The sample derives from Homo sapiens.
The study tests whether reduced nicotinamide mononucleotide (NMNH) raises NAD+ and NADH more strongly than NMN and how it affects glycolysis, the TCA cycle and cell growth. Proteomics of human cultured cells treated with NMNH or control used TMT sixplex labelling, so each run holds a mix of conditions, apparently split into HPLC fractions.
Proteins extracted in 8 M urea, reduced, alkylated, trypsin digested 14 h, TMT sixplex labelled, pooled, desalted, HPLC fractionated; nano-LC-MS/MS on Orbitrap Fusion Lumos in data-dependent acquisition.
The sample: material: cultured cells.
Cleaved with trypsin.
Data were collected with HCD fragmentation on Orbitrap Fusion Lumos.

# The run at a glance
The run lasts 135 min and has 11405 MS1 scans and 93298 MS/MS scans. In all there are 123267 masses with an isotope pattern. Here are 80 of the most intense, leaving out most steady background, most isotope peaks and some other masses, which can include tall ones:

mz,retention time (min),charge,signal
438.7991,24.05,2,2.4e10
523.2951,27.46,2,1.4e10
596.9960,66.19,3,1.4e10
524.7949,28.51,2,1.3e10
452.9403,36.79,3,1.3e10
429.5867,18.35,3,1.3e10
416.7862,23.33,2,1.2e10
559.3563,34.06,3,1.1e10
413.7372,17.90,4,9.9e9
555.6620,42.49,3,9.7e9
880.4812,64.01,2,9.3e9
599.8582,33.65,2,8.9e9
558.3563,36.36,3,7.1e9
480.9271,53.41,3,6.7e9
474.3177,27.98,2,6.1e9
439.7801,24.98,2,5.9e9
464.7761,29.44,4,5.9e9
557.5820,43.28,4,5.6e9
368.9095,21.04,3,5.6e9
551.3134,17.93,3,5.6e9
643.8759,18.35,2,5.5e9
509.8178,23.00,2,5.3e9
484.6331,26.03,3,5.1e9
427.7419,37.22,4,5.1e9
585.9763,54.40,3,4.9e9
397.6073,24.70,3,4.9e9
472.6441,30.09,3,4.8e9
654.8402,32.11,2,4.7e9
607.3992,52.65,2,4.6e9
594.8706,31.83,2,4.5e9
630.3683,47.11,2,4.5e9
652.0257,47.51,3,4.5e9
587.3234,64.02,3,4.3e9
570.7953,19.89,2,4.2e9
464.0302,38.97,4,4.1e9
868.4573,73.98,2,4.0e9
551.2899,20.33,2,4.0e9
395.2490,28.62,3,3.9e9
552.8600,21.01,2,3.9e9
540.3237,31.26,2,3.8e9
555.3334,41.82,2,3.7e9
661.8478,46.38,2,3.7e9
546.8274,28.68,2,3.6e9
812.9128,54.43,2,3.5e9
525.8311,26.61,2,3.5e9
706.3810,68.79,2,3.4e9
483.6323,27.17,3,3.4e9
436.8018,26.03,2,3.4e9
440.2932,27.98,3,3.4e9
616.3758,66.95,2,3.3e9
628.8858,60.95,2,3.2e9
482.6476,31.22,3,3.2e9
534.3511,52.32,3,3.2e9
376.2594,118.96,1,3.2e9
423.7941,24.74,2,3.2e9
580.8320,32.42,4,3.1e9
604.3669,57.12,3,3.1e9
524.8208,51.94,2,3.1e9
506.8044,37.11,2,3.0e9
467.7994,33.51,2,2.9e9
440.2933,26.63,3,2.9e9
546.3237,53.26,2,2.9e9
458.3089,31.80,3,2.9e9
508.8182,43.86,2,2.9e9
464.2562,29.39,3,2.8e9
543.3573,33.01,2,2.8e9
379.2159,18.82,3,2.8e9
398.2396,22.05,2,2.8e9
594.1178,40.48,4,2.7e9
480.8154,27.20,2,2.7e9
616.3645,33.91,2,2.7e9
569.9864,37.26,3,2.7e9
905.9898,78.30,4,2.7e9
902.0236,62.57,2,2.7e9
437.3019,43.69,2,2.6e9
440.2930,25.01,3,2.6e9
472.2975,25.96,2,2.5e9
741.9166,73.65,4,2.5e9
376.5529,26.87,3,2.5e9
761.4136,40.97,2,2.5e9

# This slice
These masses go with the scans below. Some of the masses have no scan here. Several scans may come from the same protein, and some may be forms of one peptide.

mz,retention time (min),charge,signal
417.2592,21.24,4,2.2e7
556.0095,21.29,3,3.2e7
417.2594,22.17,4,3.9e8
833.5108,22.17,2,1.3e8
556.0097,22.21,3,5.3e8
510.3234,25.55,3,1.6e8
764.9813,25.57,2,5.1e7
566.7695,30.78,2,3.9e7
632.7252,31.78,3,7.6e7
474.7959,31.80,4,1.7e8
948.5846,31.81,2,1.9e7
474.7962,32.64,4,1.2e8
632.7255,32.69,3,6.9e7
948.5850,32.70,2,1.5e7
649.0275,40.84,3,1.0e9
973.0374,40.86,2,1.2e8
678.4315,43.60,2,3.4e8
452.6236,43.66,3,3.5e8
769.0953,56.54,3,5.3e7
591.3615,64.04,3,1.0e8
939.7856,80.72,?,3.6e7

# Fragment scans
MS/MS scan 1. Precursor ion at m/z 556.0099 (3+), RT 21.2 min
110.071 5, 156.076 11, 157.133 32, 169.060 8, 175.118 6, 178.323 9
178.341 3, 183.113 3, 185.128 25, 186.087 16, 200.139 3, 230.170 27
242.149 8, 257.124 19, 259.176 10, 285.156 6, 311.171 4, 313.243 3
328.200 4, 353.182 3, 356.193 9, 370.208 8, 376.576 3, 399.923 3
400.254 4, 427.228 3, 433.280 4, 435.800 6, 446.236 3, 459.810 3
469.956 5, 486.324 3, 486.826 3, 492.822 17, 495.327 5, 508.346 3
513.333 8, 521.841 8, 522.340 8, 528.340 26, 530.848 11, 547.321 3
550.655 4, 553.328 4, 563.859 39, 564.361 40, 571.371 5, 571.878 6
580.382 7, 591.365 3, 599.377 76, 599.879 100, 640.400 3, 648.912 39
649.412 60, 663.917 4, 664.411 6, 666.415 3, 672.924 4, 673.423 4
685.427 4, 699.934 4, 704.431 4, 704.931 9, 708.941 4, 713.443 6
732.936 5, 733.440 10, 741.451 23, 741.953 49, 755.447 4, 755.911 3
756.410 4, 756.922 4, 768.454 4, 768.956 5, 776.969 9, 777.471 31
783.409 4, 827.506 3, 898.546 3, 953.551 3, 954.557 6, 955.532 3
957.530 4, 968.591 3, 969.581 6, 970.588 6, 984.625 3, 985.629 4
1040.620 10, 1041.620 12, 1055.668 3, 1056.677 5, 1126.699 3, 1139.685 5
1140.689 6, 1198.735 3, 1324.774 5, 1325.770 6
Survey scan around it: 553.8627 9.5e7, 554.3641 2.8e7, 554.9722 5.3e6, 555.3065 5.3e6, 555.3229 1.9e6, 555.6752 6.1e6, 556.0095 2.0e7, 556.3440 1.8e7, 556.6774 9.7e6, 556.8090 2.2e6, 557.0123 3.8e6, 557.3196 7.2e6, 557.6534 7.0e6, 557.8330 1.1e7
Labelled peaks: [(156.076, "y1 +H"), (513.333, "y2 +K(tmt)"), (435.800, "y3^2 +K(tmt)"), (492.822, "y4^2 +N"), (1055.668, "y5 +A"), (528.340, "y5^2"), (1126.699, "y6 +A"), (563.859, "y6^2"), (599.377, "y7^2 +A"), (648.912, "y8^2 +V"), (741.451, "y10^2 +GQ"), (776.969, "y11^2 +A"), (185.128, "b2 +IA"), (242.149, "b3 +G"), (370.208, "b4 +Q"), (495.327, "y2-18"), (640.400, "y8-17^2"), (704.431, "y9-17^2"), (732.936, "y10-17^2"), (768.454, "y11-17^2"), (353.182, "b4-17"), (157.133, "a2"), (257.124, "int(AGQ)"), (285.156, "int(GQV)"), (356.193, "int(AGQV)"), (110.071, "immonium H"), (230.170, "cleaved tag"), (564.361, "y6^2 13C"), (599.879, "y7^2 13C"), (649.412, "y8^2 13C"), (768.956, "y11-17^2 13C")]
Candidates:
#1 IAGQVAAANK(tmt)K(tmt)H | 99%

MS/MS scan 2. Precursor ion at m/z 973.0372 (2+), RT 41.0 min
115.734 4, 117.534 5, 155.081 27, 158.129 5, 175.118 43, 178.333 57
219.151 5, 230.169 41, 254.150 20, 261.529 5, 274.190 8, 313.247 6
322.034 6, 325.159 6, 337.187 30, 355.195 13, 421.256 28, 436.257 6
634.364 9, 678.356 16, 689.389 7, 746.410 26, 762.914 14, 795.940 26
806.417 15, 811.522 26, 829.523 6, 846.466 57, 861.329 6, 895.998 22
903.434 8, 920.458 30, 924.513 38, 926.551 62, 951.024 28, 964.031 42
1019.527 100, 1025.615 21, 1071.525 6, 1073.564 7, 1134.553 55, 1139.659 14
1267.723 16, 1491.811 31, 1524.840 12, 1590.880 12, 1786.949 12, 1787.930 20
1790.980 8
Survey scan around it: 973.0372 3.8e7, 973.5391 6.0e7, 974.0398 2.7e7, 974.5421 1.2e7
Labelled peaks: [(175.118, "y1 +R"), (274.190, "y2 +V"), (421.256, "y3 +F"), (678.356, "y5 +QE"), (806.417, "y6 +Q"), (920.458, "y7 +N"), (1019.527, "y8 +V"), (1134.553, "y9 +D"), (1491.811, "y10 +K(tmt)"), (746.410, "y10^2"), (1590.880, "y11 +V"), (795.940, "y11^2"), (846.466, "y12^2 +T"), (1790.980, "y13 +V"), (895.998, "y13^2"), (924.513, "y14^2 +G"), (155.081, "b2 +PG"), (254.150, "b3 +V"), (355.195, "b4 +T"), (811.522, "b6 +VK(tmt)"), (926.551, "b7 +D"), (1025.615, "b8 +V"), (1139.659, "b9 +N"), (1267.723, "b10 +Q"), (634.364, "b10^2"), (762.914, "b12^2 +QE"), (903.434, "y7-17"), (337.187, "b4-18"), (436.257, "b5-18"), (689.389, "b11-18^2"), (964.031, "prec-18^2"), (230.169, "cleaved tag")]
Candidates:
#1 PGVTVK(tmt)DVNQQEFVR | 99%

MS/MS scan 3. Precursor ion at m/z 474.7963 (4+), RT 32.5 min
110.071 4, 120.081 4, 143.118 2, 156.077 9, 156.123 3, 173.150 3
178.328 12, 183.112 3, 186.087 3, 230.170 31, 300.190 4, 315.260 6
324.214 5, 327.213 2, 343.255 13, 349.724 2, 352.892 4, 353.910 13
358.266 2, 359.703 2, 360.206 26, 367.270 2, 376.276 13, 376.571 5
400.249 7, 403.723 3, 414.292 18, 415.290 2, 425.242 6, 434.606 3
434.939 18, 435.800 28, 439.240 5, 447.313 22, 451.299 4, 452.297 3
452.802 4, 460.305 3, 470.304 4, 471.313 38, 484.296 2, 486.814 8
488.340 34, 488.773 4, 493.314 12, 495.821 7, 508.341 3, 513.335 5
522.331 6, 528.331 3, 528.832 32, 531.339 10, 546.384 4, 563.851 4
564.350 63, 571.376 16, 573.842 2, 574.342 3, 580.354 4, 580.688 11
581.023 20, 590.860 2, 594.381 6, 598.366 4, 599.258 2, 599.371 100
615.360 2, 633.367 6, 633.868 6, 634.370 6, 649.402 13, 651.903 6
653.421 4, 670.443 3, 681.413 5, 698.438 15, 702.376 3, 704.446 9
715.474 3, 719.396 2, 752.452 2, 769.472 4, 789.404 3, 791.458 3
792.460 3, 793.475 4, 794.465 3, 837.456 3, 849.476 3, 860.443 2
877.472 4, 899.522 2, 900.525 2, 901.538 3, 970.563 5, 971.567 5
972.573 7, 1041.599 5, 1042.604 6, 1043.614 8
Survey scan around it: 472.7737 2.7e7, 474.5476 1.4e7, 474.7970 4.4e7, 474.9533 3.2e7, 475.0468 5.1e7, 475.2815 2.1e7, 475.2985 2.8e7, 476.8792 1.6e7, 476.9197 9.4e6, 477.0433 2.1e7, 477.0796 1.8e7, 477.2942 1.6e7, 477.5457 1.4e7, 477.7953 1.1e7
Against scan 1, the neutral mass is about 230.15 Da heavier. Recurring here: scan 1's y1, y2 and y3^2.
Labelled peaks: [(156.077, "y1 +H"), (513.335, "y2 +K(tmt)"), (435.800, "y3^2 +K(tmt)"), (493.314, "y4^2 +N(deam)"), (528.832, "y5^2 +A"), (352.892, "y5^3"), (564.350, "y6^2 +A"), (376.571, "y6^3"), (400.249, "y7^3 +A"), (649.402, "y8^2 +V"), (343.255, "b1 +(tmt)-I"), (414.292, "b2 +A"), (471.313, "b3 +G"), (599.371, "b4 +Q"), (698.438, "b5 +V"), (769.472, "b6 +A"), (681.413, "b5-17"), (752.452, "b6-17"), (315.260, "a1"), (571.376, "a4"), (670.443, "a5"), (186.087, "int(GQ)"), (110.071, "immonium H"), (230.170, "cleaved tag")]
Candidates:
#1 (tmt)-IAGQVAAAN(deam)K(tmt)K(tmt)H | 99%

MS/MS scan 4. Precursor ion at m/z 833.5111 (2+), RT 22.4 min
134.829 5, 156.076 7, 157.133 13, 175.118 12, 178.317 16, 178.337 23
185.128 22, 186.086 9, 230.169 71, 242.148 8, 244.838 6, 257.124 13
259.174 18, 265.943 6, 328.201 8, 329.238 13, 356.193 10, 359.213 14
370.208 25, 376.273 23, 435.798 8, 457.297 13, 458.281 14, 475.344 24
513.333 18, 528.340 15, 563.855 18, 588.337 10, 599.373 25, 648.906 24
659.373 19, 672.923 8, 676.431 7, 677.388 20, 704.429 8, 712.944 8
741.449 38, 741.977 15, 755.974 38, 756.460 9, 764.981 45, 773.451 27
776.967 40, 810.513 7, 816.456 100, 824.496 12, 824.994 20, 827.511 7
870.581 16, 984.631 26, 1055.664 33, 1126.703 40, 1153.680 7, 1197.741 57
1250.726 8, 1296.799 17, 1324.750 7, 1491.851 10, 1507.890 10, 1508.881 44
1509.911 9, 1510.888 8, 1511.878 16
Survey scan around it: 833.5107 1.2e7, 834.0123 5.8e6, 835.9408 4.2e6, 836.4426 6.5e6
Same neutral mass as scan 1, at another charge. The peaks in common include that scan's y2, y5, y6, y6^2, y7^2, y8^2, y10^2 and y11^2.
Labelled peaks: [(156.076, "y1 +H"), (513.333, "y2 +K(tmt)"), (870.581, "y3 +K(tmt)"), (984.631, "y4 +N"), (1055.664, "y5 +A"), (1126.703, "y6 +A"), (563.855, "y6^2"), (1197.741, "y7 +A"), (599.373, "y7^2"), (1296.799, "y8 +V"), (648.906, "y8^2"), (712.944, "y9^2 +Q"), (741.449, "y10^2 +G"), (776.967, "y11^2 +A"), (185.128, "b2 +IA"), (242.148, "b3 +G"), (370.208, "b4 +Q"), (1153.680, "b10"), (755.974, "b11^2 +K(tmt)"), (704.429, "y9-17^2"), (157.133, "a2"), (824.496, "prec-18^2"), (824.994, "prec-17^2"), (186.086, "int(GQ)"), (257.124, "int(AGQ)"), (356.193, "int(AGQV)"), (230.169, "cleaved tag")]
Candidates:
#1 IAGQVAAANK(tmt)K(tmt)H | 99%

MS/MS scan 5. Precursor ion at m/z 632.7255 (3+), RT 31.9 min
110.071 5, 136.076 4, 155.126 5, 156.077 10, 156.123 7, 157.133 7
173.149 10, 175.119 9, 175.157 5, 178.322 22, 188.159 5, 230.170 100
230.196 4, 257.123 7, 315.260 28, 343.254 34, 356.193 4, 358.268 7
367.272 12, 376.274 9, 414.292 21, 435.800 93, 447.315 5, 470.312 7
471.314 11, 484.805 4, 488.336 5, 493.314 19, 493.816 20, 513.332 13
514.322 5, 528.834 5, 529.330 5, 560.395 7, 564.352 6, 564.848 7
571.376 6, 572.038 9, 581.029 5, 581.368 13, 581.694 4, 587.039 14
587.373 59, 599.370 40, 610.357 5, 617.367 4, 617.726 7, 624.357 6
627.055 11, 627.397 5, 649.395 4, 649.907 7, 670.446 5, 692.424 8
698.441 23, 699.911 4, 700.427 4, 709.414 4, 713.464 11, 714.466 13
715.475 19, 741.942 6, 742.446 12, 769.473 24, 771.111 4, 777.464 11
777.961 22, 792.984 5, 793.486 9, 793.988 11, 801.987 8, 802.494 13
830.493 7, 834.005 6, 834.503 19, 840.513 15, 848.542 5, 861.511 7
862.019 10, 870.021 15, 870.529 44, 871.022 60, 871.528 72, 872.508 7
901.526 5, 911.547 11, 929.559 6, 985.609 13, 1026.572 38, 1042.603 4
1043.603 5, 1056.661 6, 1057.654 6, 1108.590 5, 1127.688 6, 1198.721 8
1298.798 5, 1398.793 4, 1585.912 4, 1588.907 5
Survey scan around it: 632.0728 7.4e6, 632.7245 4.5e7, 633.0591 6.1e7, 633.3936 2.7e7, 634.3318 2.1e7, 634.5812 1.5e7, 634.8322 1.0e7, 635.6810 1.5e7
Same neutral mass as scan 3, at another charge. Shared peaks include that scan's b6, y1, y2, y3^2, y4^2, y5^2, y6^2 and y8^2.
Labelled peaks: [(156.077, "y1 +H"), (513.332, "y2 +K(tmt)"), (435.800, "y3^2 +K(tmt)"), (985.609, "y4 +N(deam)"), (493.314, "y4^2"), (1056.661, "y5 +A"), (528.834, "y5^2"), (1127.688, "y6 +A"), (564.352, "y6^2"), (1198.721, "y7 +A"), (649.395, "y8^2 +V"), (741.942, "y10^2 +GQ"), (777.464, "y11^2 +A"), (343.254, "b1 +(tmt)-I"), (414.292, "b2 +A"), (471.314, "b3 +G"), (599.370, "b4 +Q"), (698.441, "b5 +V"), (769.473, "b6 +A"), (840.513, "b7 +A"), (911.547, "b8 +A"), (1026.572, "b9 +N(deam)"), (692.424, "b10^2 +K(tmt)"), (484.805, "y4-17^2"), (581.368, "b4-18"), (315.260, "a1"), (571.376, "a4"), (670.446, "a5"), (627.055, "prec-17^3"), (257.123, "int(AGQ)"), (356.193, "int(AGQV)"), (110.071, "immonium H"), (230.170, "cleaved tag"), (493.816, "y4^2 13C"), (564.848, "y6^2 13C")]
Candidates:
#1 (tmt)-IAGQVAAAN(deam)K(tmt)K(tmt)H | 99%

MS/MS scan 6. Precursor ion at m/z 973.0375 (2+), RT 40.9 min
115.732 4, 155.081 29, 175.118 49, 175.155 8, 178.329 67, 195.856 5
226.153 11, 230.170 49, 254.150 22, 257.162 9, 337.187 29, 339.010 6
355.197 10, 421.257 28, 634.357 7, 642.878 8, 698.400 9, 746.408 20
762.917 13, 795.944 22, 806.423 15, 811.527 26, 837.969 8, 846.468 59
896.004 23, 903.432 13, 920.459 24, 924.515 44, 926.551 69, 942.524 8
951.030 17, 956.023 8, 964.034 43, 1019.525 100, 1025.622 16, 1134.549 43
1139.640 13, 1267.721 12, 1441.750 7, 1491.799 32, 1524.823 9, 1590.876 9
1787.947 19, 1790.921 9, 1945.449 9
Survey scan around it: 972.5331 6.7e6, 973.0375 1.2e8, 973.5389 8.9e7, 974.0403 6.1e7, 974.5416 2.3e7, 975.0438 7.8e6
Same precursor as scan 2 and at about the same time. Recurring here: scan 2's y9, y10, y10^2, y11, y11^2, y12^2, y13^2 and y14^2.
Labelled peaks: [(175.118, "y1 +R"), (421.257, "y3 +FV"), (806.423, "y6 +QQE"), (920.459, "y7 +N"), (1019.525, "y8 +V"), (1134.549, "y9 +D"), (1491.799, "y10 +K(tmt)"), (746.408, "y10^2"), (1590.876, "y11 +V"), (795.944, "y11^2"), (846.468, "y12^2 +T"), (896.004, "y13^2 +V"), (924.515, "y14^2 +G"), (155.081, "b2 +PG"), (254.150, "b3 +V"), (355.197, "b4 +T"), (811.527, "b6 +VK(tmt)"), (926.551, "b7 +D"), (1025.622, "b8 +V"), (1267.721, "b10 +NQ"), (634.357, "b10^2"), (698.400, "b11^2 +Q"), (1524.823, "b12 +E"), (762.917, "b12^2"), (257.162, "y2-17"), (903.432, "y7-17"), (337.187, "b4-18"), (226.153, "a3"), (964.034, "prec-18^2"), (230.170, "cleaved tag")]
Candidates:
#1 PGVTVK(tmt)DVNQQEFVR | 99%

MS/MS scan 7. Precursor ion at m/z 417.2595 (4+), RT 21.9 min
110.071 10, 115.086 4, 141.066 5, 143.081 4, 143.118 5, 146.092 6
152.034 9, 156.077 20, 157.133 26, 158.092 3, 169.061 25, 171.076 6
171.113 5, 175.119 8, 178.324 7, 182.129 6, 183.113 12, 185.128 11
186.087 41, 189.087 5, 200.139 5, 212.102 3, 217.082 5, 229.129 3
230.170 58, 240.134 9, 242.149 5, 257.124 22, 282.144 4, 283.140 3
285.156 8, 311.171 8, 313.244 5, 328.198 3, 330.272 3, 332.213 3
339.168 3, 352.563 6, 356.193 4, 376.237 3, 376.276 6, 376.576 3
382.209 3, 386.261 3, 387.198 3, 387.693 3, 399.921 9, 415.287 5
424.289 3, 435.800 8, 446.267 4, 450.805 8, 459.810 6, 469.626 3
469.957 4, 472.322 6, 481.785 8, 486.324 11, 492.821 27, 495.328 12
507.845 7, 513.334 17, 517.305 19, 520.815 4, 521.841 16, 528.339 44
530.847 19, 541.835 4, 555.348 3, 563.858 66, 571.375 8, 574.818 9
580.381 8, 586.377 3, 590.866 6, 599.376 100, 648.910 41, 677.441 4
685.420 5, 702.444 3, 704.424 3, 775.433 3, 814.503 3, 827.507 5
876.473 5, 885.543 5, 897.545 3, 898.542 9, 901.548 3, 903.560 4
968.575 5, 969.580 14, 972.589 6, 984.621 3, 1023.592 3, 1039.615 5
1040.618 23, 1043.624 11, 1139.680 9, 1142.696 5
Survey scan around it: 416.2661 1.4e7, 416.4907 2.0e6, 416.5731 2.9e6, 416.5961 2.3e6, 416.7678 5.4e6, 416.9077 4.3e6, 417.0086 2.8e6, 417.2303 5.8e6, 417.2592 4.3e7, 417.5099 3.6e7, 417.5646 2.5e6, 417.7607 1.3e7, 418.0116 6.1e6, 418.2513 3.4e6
Same neutral mass as scan 1, at another charge. Shared peaks include scan 1's y1, y2, y3^2, y4^2, y5^2, y6^2, y7^2 and y8^2.
Labelled peaks: [(156.077, "y1 +H"), (513.334, "y2 +K(tmt)"), (435.800, "y3^2 +K(tmt)"), (492.821, "y4^2 +N"), (528.339, "y5^2 +A"), (352.563, "y5^3"), (563.858, "y6^2 +A"), (599.376, "y7^2 +A"), (399.921, "y7^3"), (648.910, "y8^2 +V"), (185.128, "b2 +IA"), (242.149, "b3 +G"), (555.348, "y6-17^2"), (590.866, "y7-17^2"), (704.424, "y9-17^2"), (157.133, "a2"), (257.124, "int(AGQ)"), (285.156, "int(GQV)"), (356.193, "int(AGQV)"), (110.071, "immonium H"), (230.170, "cleaved tag")]
Candidates:
#1 IAGQVAAANK(tmt)K(tmt)H | 99%

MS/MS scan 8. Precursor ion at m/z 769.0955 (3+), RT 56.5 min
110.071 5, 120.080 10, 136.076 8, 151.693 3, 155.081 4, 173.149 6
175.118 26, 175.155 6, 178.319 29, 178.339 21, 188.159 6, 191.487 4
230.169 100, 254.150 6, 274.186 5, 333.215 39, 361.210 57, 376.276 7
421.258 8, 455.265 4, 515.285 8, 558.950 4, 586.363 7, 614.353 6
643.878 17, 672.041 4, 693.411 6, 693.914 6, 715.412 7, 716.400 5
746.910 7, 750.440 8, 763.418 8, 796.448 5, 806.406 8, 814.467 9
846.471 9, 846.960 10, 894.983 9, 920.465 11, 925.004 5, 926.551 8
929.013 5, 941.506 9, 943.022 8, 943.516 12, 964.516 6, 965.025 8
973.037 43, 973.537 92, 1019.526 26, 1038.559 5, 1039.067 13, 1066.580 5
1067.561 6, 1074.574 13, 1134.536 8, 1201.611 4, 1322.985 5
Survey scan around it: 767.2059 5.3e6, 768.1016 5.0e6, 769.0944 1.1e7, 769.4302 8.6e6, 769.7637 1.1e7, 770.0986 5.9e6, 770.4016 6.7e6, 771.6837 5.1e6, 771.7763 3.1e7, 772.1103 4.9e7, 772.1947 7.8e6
Against scan 6, this peptide measures about 360.20 Da heavier. The peaks in common include that scan's y1, y3, y6, y7, y8, y9 and y12^2. Shifted by that mass, divided by the ion's charge: that scan's b2 to 515.285 (b3 here), b3 to 614.353 (b4 here), b4 to 715.412 (b5 here), b12^2 to 943.022 (b13^2 here).
Labelled peaks: [(175.118, "y1 +R"), (274.186, "y2 +V"), (421.258, "y3 +F"), (806.406, "y6 +QQE"), (920.465, "y7 +N"), (1019.526, "y8 +V"), (1134.536, "y9 +D"), (846.471, "y12^2 +TVK(tmt)"), (973.037, "y15^2 +PGV"), (361.210, "b1 +(tmt)-M"), (515.285, "b3 +PG"), (614.353, "b4 +V"), (715.412, "b5 +T"), (814.467, "b6 +V"), (586.363, "b7^2 +K(tmt)"), (643.878, "b8^2 +D"), (693.411, "b9^2 +V"), (750.440, "b10^2 +N"), (943.022, "b13^2 +QQE"), (964.516, "y15-17^2"), (796.448, "b6-18"), (333.215, "a1"), (763.418, "prec-17^3"), (155.081, "int(PG)"), (254.150, "int(PGV)"), (120.080, "immonium F"), (230.169, "cleaved tag"), (693.914, "b9^2 13C"), (943.516, "b13^2 13C"), (965.025, "y15-17^2 13C"), (973.537, "y15^2 13C")]
Candidates:
#1 (tmt)-MPGVTVK(tmt)DVNQQEFVR | 99%

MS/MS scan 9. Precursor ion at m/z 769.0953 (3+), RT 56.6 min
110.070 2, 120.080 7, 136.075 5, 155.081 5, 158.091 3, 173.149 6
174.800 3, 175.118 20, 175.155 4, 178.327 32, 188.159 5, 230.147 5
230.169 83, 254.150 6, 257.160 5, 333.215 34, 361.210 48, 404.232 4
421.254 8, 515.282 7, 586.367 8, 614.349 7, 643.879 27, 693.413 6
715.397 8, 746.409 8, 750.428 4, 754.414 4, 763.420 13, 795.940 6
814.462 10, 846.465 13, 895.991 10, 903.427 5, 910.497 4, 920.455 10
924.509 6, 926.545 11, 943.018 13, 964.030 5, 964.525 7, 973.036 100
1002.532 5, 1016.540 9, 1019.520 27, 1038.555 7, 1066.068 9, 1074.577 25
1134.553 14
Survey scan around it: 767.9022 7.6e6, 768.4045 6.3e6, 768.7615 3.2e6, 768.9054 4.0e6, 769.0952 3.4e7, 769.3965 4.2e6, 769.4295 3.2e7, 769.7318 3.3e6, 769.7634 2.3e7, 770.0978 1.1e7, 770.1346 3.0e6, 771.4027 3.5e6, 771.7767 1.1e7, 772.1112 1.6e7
Same precursor as scan 8 and at about the same time. Recurring here: scan 8's b13^2, y1, y3, y7, y8, y9, y12^2 and y15^2.
Labelled peaks: [(175.118, "y1 +R"), (421.254, "y3 +FV"), (920.455, "y7"), (1019.520, "y8 +V"), (1134.553, "y9 +D"), (746.409, "y10^2 +K(tmt)"), (795.940, "y11^2 +V"), (846.465, "y12^2 +T"), (895.991, "y13^2 +V"), (924.509, "y14^2 +G"), (973.036, "y15^2 +P"), (361.210, "b1 +(tmt)-M"), (515.282, "b3 +PG"), (614.349, "b4 +V"), (715.397, "b5 +T"), (814.462, "b6 +V"), (586.367, "b7^2 +K(tmt)"), (643.879, "b8^2 +D"), (693.413, "b9^2 +V"), (750.428, "b10^2 +N"), (943.018, "b13^2 +QQE"), (1016.540, "b14^2 +F"), (1066.068, "b15^2 +V"), (158.091, "y1-17"), (257.160, "y2-17"), (404.232, "y3-17"), (903.427, "y7-17"), (964.030, "y15-18^2"), (964.525, "y15-17^2"), (333.215, "a1"), (763.420, "prec-17^3"), (155.081, "int(PG)"), (254.150, "int(PGV)"), (120.080, "immonium F"), (230.169, "cleaved tag")]
Candidates:
#1 (tmt)-MPGVTVK(tmt)DVNQQEFVR | 99%

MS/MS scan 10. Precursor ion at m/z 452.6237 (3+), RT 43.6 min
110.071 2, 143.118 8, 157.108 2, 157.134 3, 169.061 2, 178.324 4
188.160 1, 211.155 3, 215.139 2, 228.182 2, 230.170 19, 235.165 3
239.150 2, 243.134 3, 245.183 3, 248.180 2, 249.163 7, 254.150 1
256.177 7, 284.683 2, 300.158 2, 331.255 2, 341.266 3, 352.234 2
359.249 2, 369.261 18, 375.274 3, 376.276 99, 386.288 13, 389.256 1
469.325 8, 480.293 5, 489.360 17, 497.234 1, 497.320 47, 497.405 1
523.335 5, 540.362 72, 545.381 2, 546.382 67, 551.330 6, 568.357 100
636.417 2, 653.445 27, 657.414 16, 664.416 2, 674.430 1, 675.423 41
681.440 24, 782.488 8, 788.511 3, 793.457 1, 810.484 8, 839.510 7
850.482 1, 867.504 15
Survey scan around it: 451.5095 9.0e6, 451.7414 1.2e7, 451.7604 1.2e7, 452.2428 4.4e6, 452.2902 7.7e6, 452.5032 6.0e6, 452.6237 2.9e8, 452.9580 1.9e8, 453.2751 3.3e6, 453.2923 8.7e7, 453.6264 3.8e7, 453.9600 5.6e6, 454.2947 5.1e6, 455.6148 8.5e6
Labelled peaks: [(376.276, "y1 +K(tmt)"), (489.360, "y2 +L"), (245.183, "y2^2"), (546.382, "y3 +G"), (675.423, "y4 +E"), (788.511, "y5 +L"), (256.177, "b2 +RV"), (369.261, "b3 +L"), (497.320, "b4 +Q"), (249.163, "b4^2"), (568.357, "b5 +A"), (284.683, "b5^2"), (681.440, "b6 +L"), (810.484, "b7 +E"), (867.504, "b8 +G"), (359.249, "y1-17"), (657.414, "y4-18"), (239.150, "b2-17"), (352.234, "b3-17"), (480.293, "b4-17"), (551.330, "b5-17"), (664.416, "b6-17"), (793.457, "b7-17"), (850.482, "b8-17"), (228.182, "a2"), (341.266, "a3"), (469.325, "a4"), (540.362, "a5"), (653.445, "a6"), (782.488, "a7"), (839.510, "a8"), (215.139, "int(LE-28)"), (243.134, "int(LE)"), (300.158, "int(LEG)"), (230.170, "cleaved tag")]
Candidates:
#1 RVLQALEGLK(tmt) | 99%

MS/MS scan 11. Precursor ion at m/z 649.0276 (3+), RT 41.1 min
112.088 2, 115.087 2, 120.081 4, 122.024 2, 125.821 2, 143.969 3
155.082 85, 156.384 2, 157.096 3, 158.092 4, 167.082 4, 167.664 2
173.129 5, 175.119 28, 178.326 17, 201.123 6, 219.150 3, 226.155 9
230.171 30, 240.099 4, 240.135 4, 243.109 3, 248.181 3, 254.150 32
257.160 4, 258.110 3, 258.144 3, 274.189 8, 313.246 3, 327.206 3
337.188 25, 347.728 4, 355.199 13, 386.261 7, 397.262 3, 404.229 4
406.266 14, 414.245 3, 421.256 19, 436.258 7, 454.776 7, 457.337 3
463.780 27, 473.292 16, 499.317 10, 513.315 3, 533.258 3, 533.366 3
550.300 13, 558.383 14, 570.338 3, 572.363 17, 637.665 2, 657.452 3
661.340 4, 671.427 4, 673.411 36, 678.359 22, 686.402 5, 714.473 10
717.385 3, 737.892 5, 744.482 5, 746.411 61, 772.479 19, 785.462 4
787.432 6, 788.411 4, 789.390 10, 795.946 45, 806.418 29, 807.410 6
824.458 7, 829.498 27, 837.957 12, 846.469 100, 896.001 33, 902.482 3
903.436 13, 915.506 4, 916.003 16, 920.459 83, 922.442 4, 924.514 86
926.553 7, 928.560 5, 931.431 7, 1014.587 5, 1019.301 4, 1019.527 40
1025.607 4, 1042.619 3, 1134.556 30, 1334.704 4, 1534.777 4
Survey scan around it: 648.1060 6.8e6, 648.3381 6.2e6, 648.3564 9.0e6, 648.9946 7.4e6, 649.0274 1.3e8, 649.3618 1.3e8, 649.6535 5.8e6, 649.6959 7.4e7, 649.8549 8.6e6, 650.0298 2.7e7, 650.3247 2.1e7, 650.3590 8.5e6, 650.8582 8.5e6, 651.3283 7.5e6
The same neutral mass as scan 6, at another charge and at about the same time. Shared peaks include that scan's y7, y8, y9, y10^2, y11^2, y12^2, y13^2 and y14^2.
Labelled peaks: [(175.119, "y1 +R"), (274.189, "y2 +V"), (421.256, "y3 +F"), (550.300, "y4 +E"), (678.359, "y5 +Q"), (806.418, "y6 +Q"), (920.459, "y7 +N"), (1019.527, "y8 +V"), (1134.556, "y9 +D"), (746.411, "y10^2 +K(tmt)"), (795.946, "y11^2 +V"), (846.469, "y12^2 +T"), (896.001, "y13^2 +V"), (924.514, "y14^2 +G"), (155.082, "b2 +PG"), (254.150, "b3 +V"), (355.199, "b4 +T"), (406.266, "b6^2 +VK(tmt)"), (926.553, "b7 +D"), (463.780, "b7^2"), (513.315, "b8^2 +V"), (570.338, "b9^2 +N"), (158.092, "y1-17"), (257.160, "y2-17"), (404.229, "y3-17"), (788.411, "y6-18"), (789.390, "y6-17"), (903.436, "y7-17"), (737.892, "y10-17^2"), (787.432, "y11-17^2"), (837.957, "y12-17^2"), (915.506, "y14-18^2"), (916.003, "y14-17^2"), (337.188, "b4-18"), (436.258, "b5-18"), (397.262, "b6-18^2"), (454.776, "b7-18^2"), (226.155, "a3"), (327.206, "a4"), (157.096, "int(GV)"), (173.129, "int(VT-28)"), (201.123, "int(VT)"), (240.099, "int(QE-18)"), (240.135, "int(GVT-18)"), (243.109, "int(NQ)"), (258.110, "int(QE)"), (258.144, "int(GVT)"), (457.337, "int(VK(tmt))"), (473.292, "int(K(tmt)D)"), (558.383, "int(TVK(tmt))"), (572.363, "int(VK(tmt)D)"), (657.452, "int(VTVK(tmt))"), (671.427, "int(VK(tmt)DV)"), (673.411, "int(TVK(tmt)D)"), (686.402, "int(K(tmt)DVN)"), (112.088, "immonium R-17"), (120.081, "immonium F"), (230.171, "cleaved tag")]
Candidates:
#1 PGVTVK(tmt)DVNQQEFVR | 99%

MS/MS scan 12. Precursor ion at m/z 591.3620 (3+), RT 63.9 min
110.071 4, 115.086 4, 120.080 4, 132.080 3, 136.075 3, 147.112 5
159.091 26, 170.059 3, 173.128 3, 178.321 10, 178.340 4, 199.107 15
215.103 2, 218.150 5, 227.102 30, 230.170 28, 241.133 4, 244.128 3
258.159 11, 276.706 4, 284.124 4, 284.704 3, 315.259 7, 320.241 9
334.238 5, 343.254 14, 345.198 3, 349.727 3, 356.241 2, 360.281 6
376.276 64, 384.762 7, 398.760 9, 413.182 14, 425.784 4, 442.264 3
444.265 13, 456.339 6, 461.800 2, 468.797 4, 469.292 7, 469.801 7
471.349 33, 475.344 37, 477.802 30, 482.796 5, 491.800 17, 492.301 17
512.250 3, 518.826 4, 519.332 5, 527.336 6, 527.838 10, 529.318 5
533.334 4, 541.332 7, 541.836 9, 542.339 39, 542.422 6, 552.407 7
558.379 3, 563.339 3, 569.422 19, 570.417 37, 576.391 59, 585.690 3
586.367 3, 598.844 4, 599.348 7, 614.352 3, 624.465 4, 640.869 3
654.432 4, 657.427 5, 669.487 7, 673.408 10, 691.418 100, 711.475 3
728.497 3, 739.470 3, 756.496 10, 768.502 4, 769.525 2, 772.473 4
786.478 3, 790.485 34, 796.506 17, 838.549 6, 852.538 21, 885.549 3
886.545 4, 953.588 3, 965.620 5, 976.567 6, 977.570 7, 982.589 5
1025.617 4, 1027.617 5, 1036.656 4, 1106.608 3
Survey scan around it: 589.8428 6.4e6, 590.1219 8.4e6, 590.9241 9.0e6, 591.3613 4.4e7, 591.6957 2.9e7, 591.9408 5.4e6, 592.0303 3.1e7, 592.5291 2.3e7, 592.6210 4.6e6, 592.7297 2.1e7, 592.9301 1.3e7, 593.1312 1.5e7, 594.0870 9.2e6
Labelled peaks: [(376.276, "y1 +K(tmt)"), (475.344, "y2 +V"), (576.391, "y3 +T"), (691.418, "y4 +D"), (790.485, "y5 +V"), (976.567, "y6 +W"), (471.349, "b2 +LK(tmt)"), (570.417, "b3 +V"), (334.238, "b4^2 +P"), (796.506, "b5 +E"), (398.760, "b5^2"), (982.589, "b6 +W"), (491.800, "b6^2"), (541.332, "b7^2 +V"), (598.844, "b8^2 +D"), (558.379, "y3-18"), (673.408, "y4-18"), (772.473, "y5-18"), (552.407, "b3-18"), (276.706, "b3-18^2"), (482.796, "b6-18^2"), (542.422, "a3"), (585.690, "prec-17^3"), (886.545, "prec^2"), (199.107, "int(PE-28)"), (215.103, "int(VD)"), (227.102, "int(PE)"), (413.182, "int(PEW)"), (512.250, "int(VPEW)"), (159.091, "immonium W"), (230.170, "cleaved tag"), (492.301, "b6^2 13C"), (541.836, "b7^2 13C"), (977.570, "y6 13C")]
Candidates:
#1 LK(tmt)VPEWVDTVK(tmt) | 99%

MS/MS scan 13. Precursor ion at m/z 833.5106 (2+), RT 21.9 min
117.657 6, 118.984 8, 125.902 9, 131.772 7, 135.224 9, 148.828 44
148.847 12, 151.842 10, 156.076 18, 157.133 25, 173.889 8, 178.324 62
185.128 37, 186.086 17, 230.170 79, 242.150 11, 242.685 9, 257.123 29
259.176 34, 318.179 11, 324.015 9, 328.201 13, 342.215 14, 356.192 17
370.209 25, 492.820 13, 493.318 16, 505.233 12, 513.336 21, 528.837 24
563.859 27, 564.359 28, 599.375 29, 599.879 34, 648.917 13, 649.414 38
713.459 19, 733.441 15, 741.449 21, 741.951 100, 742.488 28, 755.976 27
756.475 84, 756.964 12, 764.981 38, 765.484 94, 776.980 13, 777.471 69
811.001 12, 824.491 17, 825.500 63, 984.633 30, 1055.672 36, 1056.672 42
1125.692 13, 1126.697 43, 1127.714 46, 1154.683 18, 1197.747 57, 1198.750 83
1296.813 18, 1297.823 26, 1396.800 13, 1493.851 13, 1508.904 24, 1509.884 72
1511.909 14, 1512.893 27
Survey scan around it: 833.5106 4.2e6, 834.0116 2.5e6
Same precursor as scan 4 and at about the same time. Shared peaks include that scan's y5, y6, y6^2, y7, y7^2, y8, y8^2 and y10^2.
Labelled peaks: [(156.076, "y1 +H"), (513.336, "y2 +K(tmt)"), (984.633, "y4 +NK(tmt)"), (1055.672, "y5 +A"), (1126.697, "y6 +A"), (563.859, "y6^2"), (1197.747, "y7 +A"), (599.375, "y7^2"), (1296.813, "y8 +V"), (648.917, "y8^2"), (741.449, "y10^2 +GQ"), (185.128, "b2 +IA"), (242.150, "b3 +G"), (370.209, "b4 +Q"), (755.976, "b11^2"), (157.133, "a2"), (342.215, "a4"), (257.123, "int(AGQ)"), (356.192, "int(AGQV)"), (230.170, "cleaved tag"), (564.359, "y6^2 13C"), (599.879, "y7^2 13C"), (1056.672, "y5 13C"), (1198.750, "y7 13C"), (1297.823, "y8 13C")]
Candidates:
#1 IAGQVAAANK(tmt)K(tmt)H | 99%

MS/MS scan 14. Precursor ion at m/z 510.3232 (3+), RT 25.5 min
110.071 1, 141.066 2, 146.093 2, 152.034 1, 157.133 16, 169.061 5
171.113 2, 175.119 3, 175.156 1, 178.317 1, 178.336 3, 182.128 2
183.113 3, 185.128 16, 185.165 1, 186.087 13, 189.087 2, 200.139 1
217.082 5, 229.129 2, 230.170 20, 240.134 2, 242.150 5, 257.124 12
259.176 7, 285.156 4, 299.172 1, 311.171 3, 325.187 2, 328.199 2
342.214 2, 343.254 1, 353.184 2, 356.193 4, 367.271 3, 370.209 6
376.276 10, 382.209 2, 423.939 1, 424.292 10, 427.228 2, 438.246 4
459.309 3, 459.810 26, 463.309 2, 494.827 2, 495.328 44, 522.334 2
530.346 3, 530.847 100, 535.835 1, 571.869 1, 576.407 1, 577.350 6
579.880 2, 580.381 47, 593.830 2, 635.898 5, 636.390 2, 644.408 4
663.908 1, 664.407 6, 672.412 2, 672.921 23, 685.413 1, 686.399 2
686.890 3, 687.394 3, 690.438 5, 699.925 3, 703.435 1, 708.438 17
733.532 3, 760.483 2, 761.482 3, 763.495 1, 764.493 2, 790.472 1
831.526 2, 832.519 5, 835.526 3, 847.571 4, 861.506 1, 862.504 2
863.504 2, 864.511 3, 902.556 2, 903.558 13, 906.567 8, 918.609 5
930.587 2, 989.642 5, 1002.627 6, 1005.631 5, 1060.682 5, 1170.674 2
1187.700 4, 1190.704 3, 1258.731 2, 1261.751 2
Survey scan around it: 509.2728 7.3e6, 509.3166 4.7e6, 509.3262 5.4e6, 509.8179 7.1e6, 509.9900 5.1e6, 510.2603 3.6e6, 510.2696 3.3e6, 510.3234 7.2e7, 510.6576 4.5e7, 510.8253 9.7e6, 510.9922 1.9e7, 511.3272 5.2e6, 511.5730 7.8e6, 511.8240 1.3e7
Compared with scan 13, the neutral mass is about 137.06 Da lighter. Shared peaks include that scan's b2, b3 and b4. Moved by the same mass, divided by the ion's charge: scan 13's y2 to 376.276 (y1 here), y4 to 847.571 (y3 here), y5 to 918.609 (y4 here), y6 to 989.642 (y5 here), y6^2 to 495.328 (y5^2 here).
Labelled peaks: [(376.276, "y1 +K(tmt)"), (733.532, "y2 +K(tmt)"), (367.271, "y2^2"), (847.571, "y3 +N"), (424.292, "y3^2"), (918.609, "y4 +A"), (459.810, "y4^2"), (989.642, "y5 +A"), (495.328, "y5^2"), (1060.682, "y6 +A"), (530.847, "y6^2"), (580.381, "y7^2 +V"), (644.408, "y8^2 +Q"), (672.921, "y9^2 +G"), (708.438, "y10^2 +A"), (185.128, "b2 +IA"), (242.150, "b3 +G"), (370.209, "b4 +Q"), (577.350, "b10^2"), (522.334, "y6-17^2"), (571.869, "y7-17^2"), (635.898, "y8-17^2"), (664.407, "y9-17^2"), (699.925, "y10-17^2"), (353.184, "b4-17"), (157.133, "a2"), (342.214, "a4"), (171.113, "int(VA)"), (186.087, "int(GQ)"), (257.124, "int(AGQ)"), (285.156, "int(GQV)"), (299.172, "int(QVA)"), (356.193, "int(AGQV)"), (230.170, "cleaved tag")]
Candidates:
#1 IAGQVAAANK(tmt)K(tmt) | 99%

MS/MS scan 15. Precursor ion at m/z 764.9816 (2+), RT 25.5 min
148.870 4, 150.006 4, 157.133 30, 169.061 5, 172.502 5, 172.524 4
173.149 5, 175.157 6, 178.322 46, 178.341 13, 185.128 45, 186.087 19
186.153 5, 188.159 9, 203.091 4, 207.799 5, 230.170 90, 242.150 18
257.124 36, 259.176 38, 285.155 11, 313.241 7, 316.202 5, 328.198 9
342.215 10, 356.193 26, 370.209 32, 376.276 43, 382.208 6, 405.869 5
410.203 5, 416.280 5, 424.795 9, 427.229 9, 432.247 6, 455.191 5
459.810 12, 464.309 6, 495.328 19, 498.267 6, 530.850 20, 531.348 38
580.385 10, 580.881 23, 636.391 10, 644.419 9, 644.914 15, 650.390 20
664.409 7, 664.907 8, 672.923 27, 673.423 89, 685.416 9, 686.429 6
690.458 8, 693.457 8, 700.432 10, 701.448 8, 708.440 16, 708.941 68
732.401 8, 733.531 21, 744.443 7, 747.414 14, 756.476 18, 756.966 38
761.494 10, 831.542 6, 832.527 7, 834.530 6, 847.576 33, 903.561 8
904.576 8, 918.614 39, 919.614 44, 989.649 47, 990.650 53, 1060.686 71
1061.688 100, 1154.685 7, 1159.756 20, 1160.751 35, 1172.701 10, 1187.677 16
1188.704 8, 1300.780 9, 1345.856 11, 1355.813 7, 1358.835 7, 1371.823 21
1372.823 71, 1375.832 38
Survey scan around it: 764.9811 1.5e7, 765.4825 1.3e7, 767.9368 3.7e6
The same neutral mass as scan 14, in a different charge state and at about the same time. The peaks in common include scan 14's y4, y5, y5^2, y6, y6^2, y7^2, y9^2 and y10^2.
Labelled peaks: [(376.276, "y1 +K(tmt)"), (733.531, "y2 +K(tmt)"), (847.576, "y3 +N"), (918.614, "y4 +A"), (989.649, "y5 +A"), (495.328, "y5^2"), (1060.686, "y6 +A"), (530.850, "y6^2"), (1159.756, "y7 +V"), (580.385, "y7^2"), (672.923, "y9^2 +GQ"), (708.440, "y10^2 +A"), (185.128, "b2 +IA"), (242.150, "b3 +G"), (370.209, "b4 +Q"), (664.409, "y9-17^2"), (157.133, "a2"), (342.215, "a4"), (756.476, "prec-17^2"), (257.124, "int(AGQ)"), (285.155, "int(GQV)"), (356.193, "int(AGQV)"), (230.170, "cleaved tag"), (664.907, "y9-17^2 13C"), (919.614, "y4 13C"), (990.650, "y5 13C")]
Candidates:
#1 IAGQVAAANK(tmt)K(tmt) | 99%

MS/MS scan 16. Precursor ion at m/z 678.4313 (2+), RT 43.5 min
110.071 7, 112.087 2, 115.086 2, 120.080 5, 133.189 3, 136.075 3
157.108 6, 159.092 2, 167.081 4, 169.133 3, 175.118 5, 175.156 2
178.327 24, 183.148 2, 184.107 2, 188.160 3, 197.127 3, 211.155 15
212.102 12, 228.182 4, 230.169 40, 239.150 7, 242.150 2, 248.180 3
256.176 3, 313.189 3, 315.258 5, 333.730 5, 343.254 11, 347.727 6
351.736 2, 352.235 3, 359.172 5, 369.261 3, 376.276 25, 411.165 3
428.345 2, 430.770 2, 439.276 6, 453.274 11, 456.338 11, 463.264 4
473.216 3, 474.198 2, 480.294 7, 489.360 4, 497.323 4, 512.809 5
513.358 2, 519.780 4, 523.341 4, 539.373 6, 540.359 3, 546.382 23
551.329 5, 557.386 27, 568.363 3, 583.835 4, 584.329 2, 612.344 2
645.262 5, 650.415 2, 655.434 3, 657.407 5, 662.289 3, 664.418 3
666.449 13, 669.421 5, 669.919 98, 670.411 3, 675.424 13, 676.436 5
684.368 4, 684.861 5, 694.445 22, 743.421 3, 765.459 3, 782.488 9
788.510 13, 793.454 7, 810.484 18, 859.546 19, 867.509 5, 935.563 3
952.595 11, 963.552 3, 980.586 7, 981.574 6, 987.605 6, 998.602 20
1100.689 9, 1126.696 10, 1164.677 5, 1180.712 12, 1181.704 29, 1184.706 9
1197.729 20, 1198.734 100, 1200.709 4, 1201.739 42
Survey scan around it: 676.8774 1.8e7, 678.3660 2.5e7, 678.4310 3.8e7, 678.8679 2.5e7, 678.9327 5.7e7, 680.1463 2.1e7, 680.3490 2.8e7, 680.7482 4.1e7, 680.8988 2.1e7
Same neutral mass as scan 10, in a different charge state and at about the same time. Recurring here: that scan's b4, b7, b8, y1, y2, y3, y4 and y5.
Labelled peaks: [(376.276, "y1 +K(tmt)"), (489.360, "y2 +L"), (546.382, "y3 +G"), (675.424, "y4 +E"), (788.510, "y5 +L"), (859.546, "y6 +A"), (987.605, "y7 +Q"), (1100.689, "y8 +L"), (256.176, "b2 +RV"), (369.261, "b3 +L"), (497.323, "b4 +Q"), (810.484, "b7 +ALE"), (867.509, "b8 +G"), (980.586, "b9 +L"), (657.407, "y4-18"), (239.150, "b2-17"), (352.235, "b3-17"), (480.294, "b4-17"), (551.329, "b5-17"), (664.418, "b6-17"), (793.454, "b7-17"), (228.182, "a2"), (782.488, "a7"), (952.595, "a9"), (669.421, "prec-18^2"), (669.919, "prec-17^2"), (313.189, "int(LQA)"), (112.087, "immonium R-17"), (230.169, "cleaved tag")]
Candidates:
#1 RVLQALEGLK(tmt) | 99%

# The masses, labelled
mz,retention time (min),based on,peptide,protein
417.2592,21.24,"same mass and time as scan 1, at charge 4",IAGQVAAANK(tmt)K(tmt)H,RPS19
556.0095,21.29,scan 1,IAGQVAAANK(tmt)K(tmt)H,RPS19
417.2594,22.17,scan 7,IAGQVAAANK(tmt)K(tmt)H,RPS19
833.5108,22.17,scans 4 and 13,IAGQVAAANK(tmt)K(tmt)H,RPS19
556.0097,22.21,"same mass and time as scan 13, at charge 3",IAGQVAAANK(tmt)K(tmt)H,RPS19
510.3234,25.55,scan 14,IAGQVAAANK(tmt)K(tmt),RPS19
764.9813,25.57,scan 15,IAGQVAAANK(tmt)K(tmt),RPS19
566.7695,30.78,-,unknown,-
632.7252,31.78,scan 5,(tmt)-IAGQVAAAN(deam)K(tmt)K(tmt)H,RPS19
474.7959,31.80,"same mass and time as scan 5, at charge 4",(tmt)-IAGQVAAAN(deam)K(tmt)K(tmt)H,RPS19
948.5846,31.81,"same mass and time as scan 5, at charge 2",(tmt)-IAGQVAAAN(deam)K(tmt)K(tmt)H,RPS19
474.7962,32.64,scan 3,(tmt)-IAGQVAAAN(deam)K(tmt)K(tmt)H,RPS19
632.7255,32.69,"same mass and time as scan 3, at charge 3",(tmt)-IAGQVAAAN(deam)K(tmt)K(tmt)H,RPS19
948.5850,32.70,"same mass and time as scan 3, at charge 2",(tmt)-IAGQVAAAN(deam)K(tmt)K(tmt)H,RPS19
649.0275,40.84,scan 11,PGVTVK(tmt)DVNQQEFVR,RPS19
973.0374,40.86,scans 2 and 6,PGVTVK(tmt)DVNQQEFVR,RPS19
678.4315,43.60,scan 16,RVLQALEGLK(tmt),RPS19
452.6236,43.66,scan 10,RVLQALEGLK(tmt),RPS19
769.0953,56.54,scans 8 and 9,(tmt)-MPGVTVK(tmt)DVNQQEFVR,RPS19
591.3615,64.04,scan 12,LK(tmt)VPEWVDTVK(tmt),RPS19
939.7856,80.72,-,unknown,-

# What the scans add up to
- Scans 1, 2, 3, 4, 5, 6, 7, 8, 9, 10, 11, 12, 13, 14, 15 and 16: 6 peptides of Small ribosomal subunit protein eS19 (RPS19, P39019). These scans cover residues 1-16, 28-38, 102-111 and 134-145 of its 145 residues.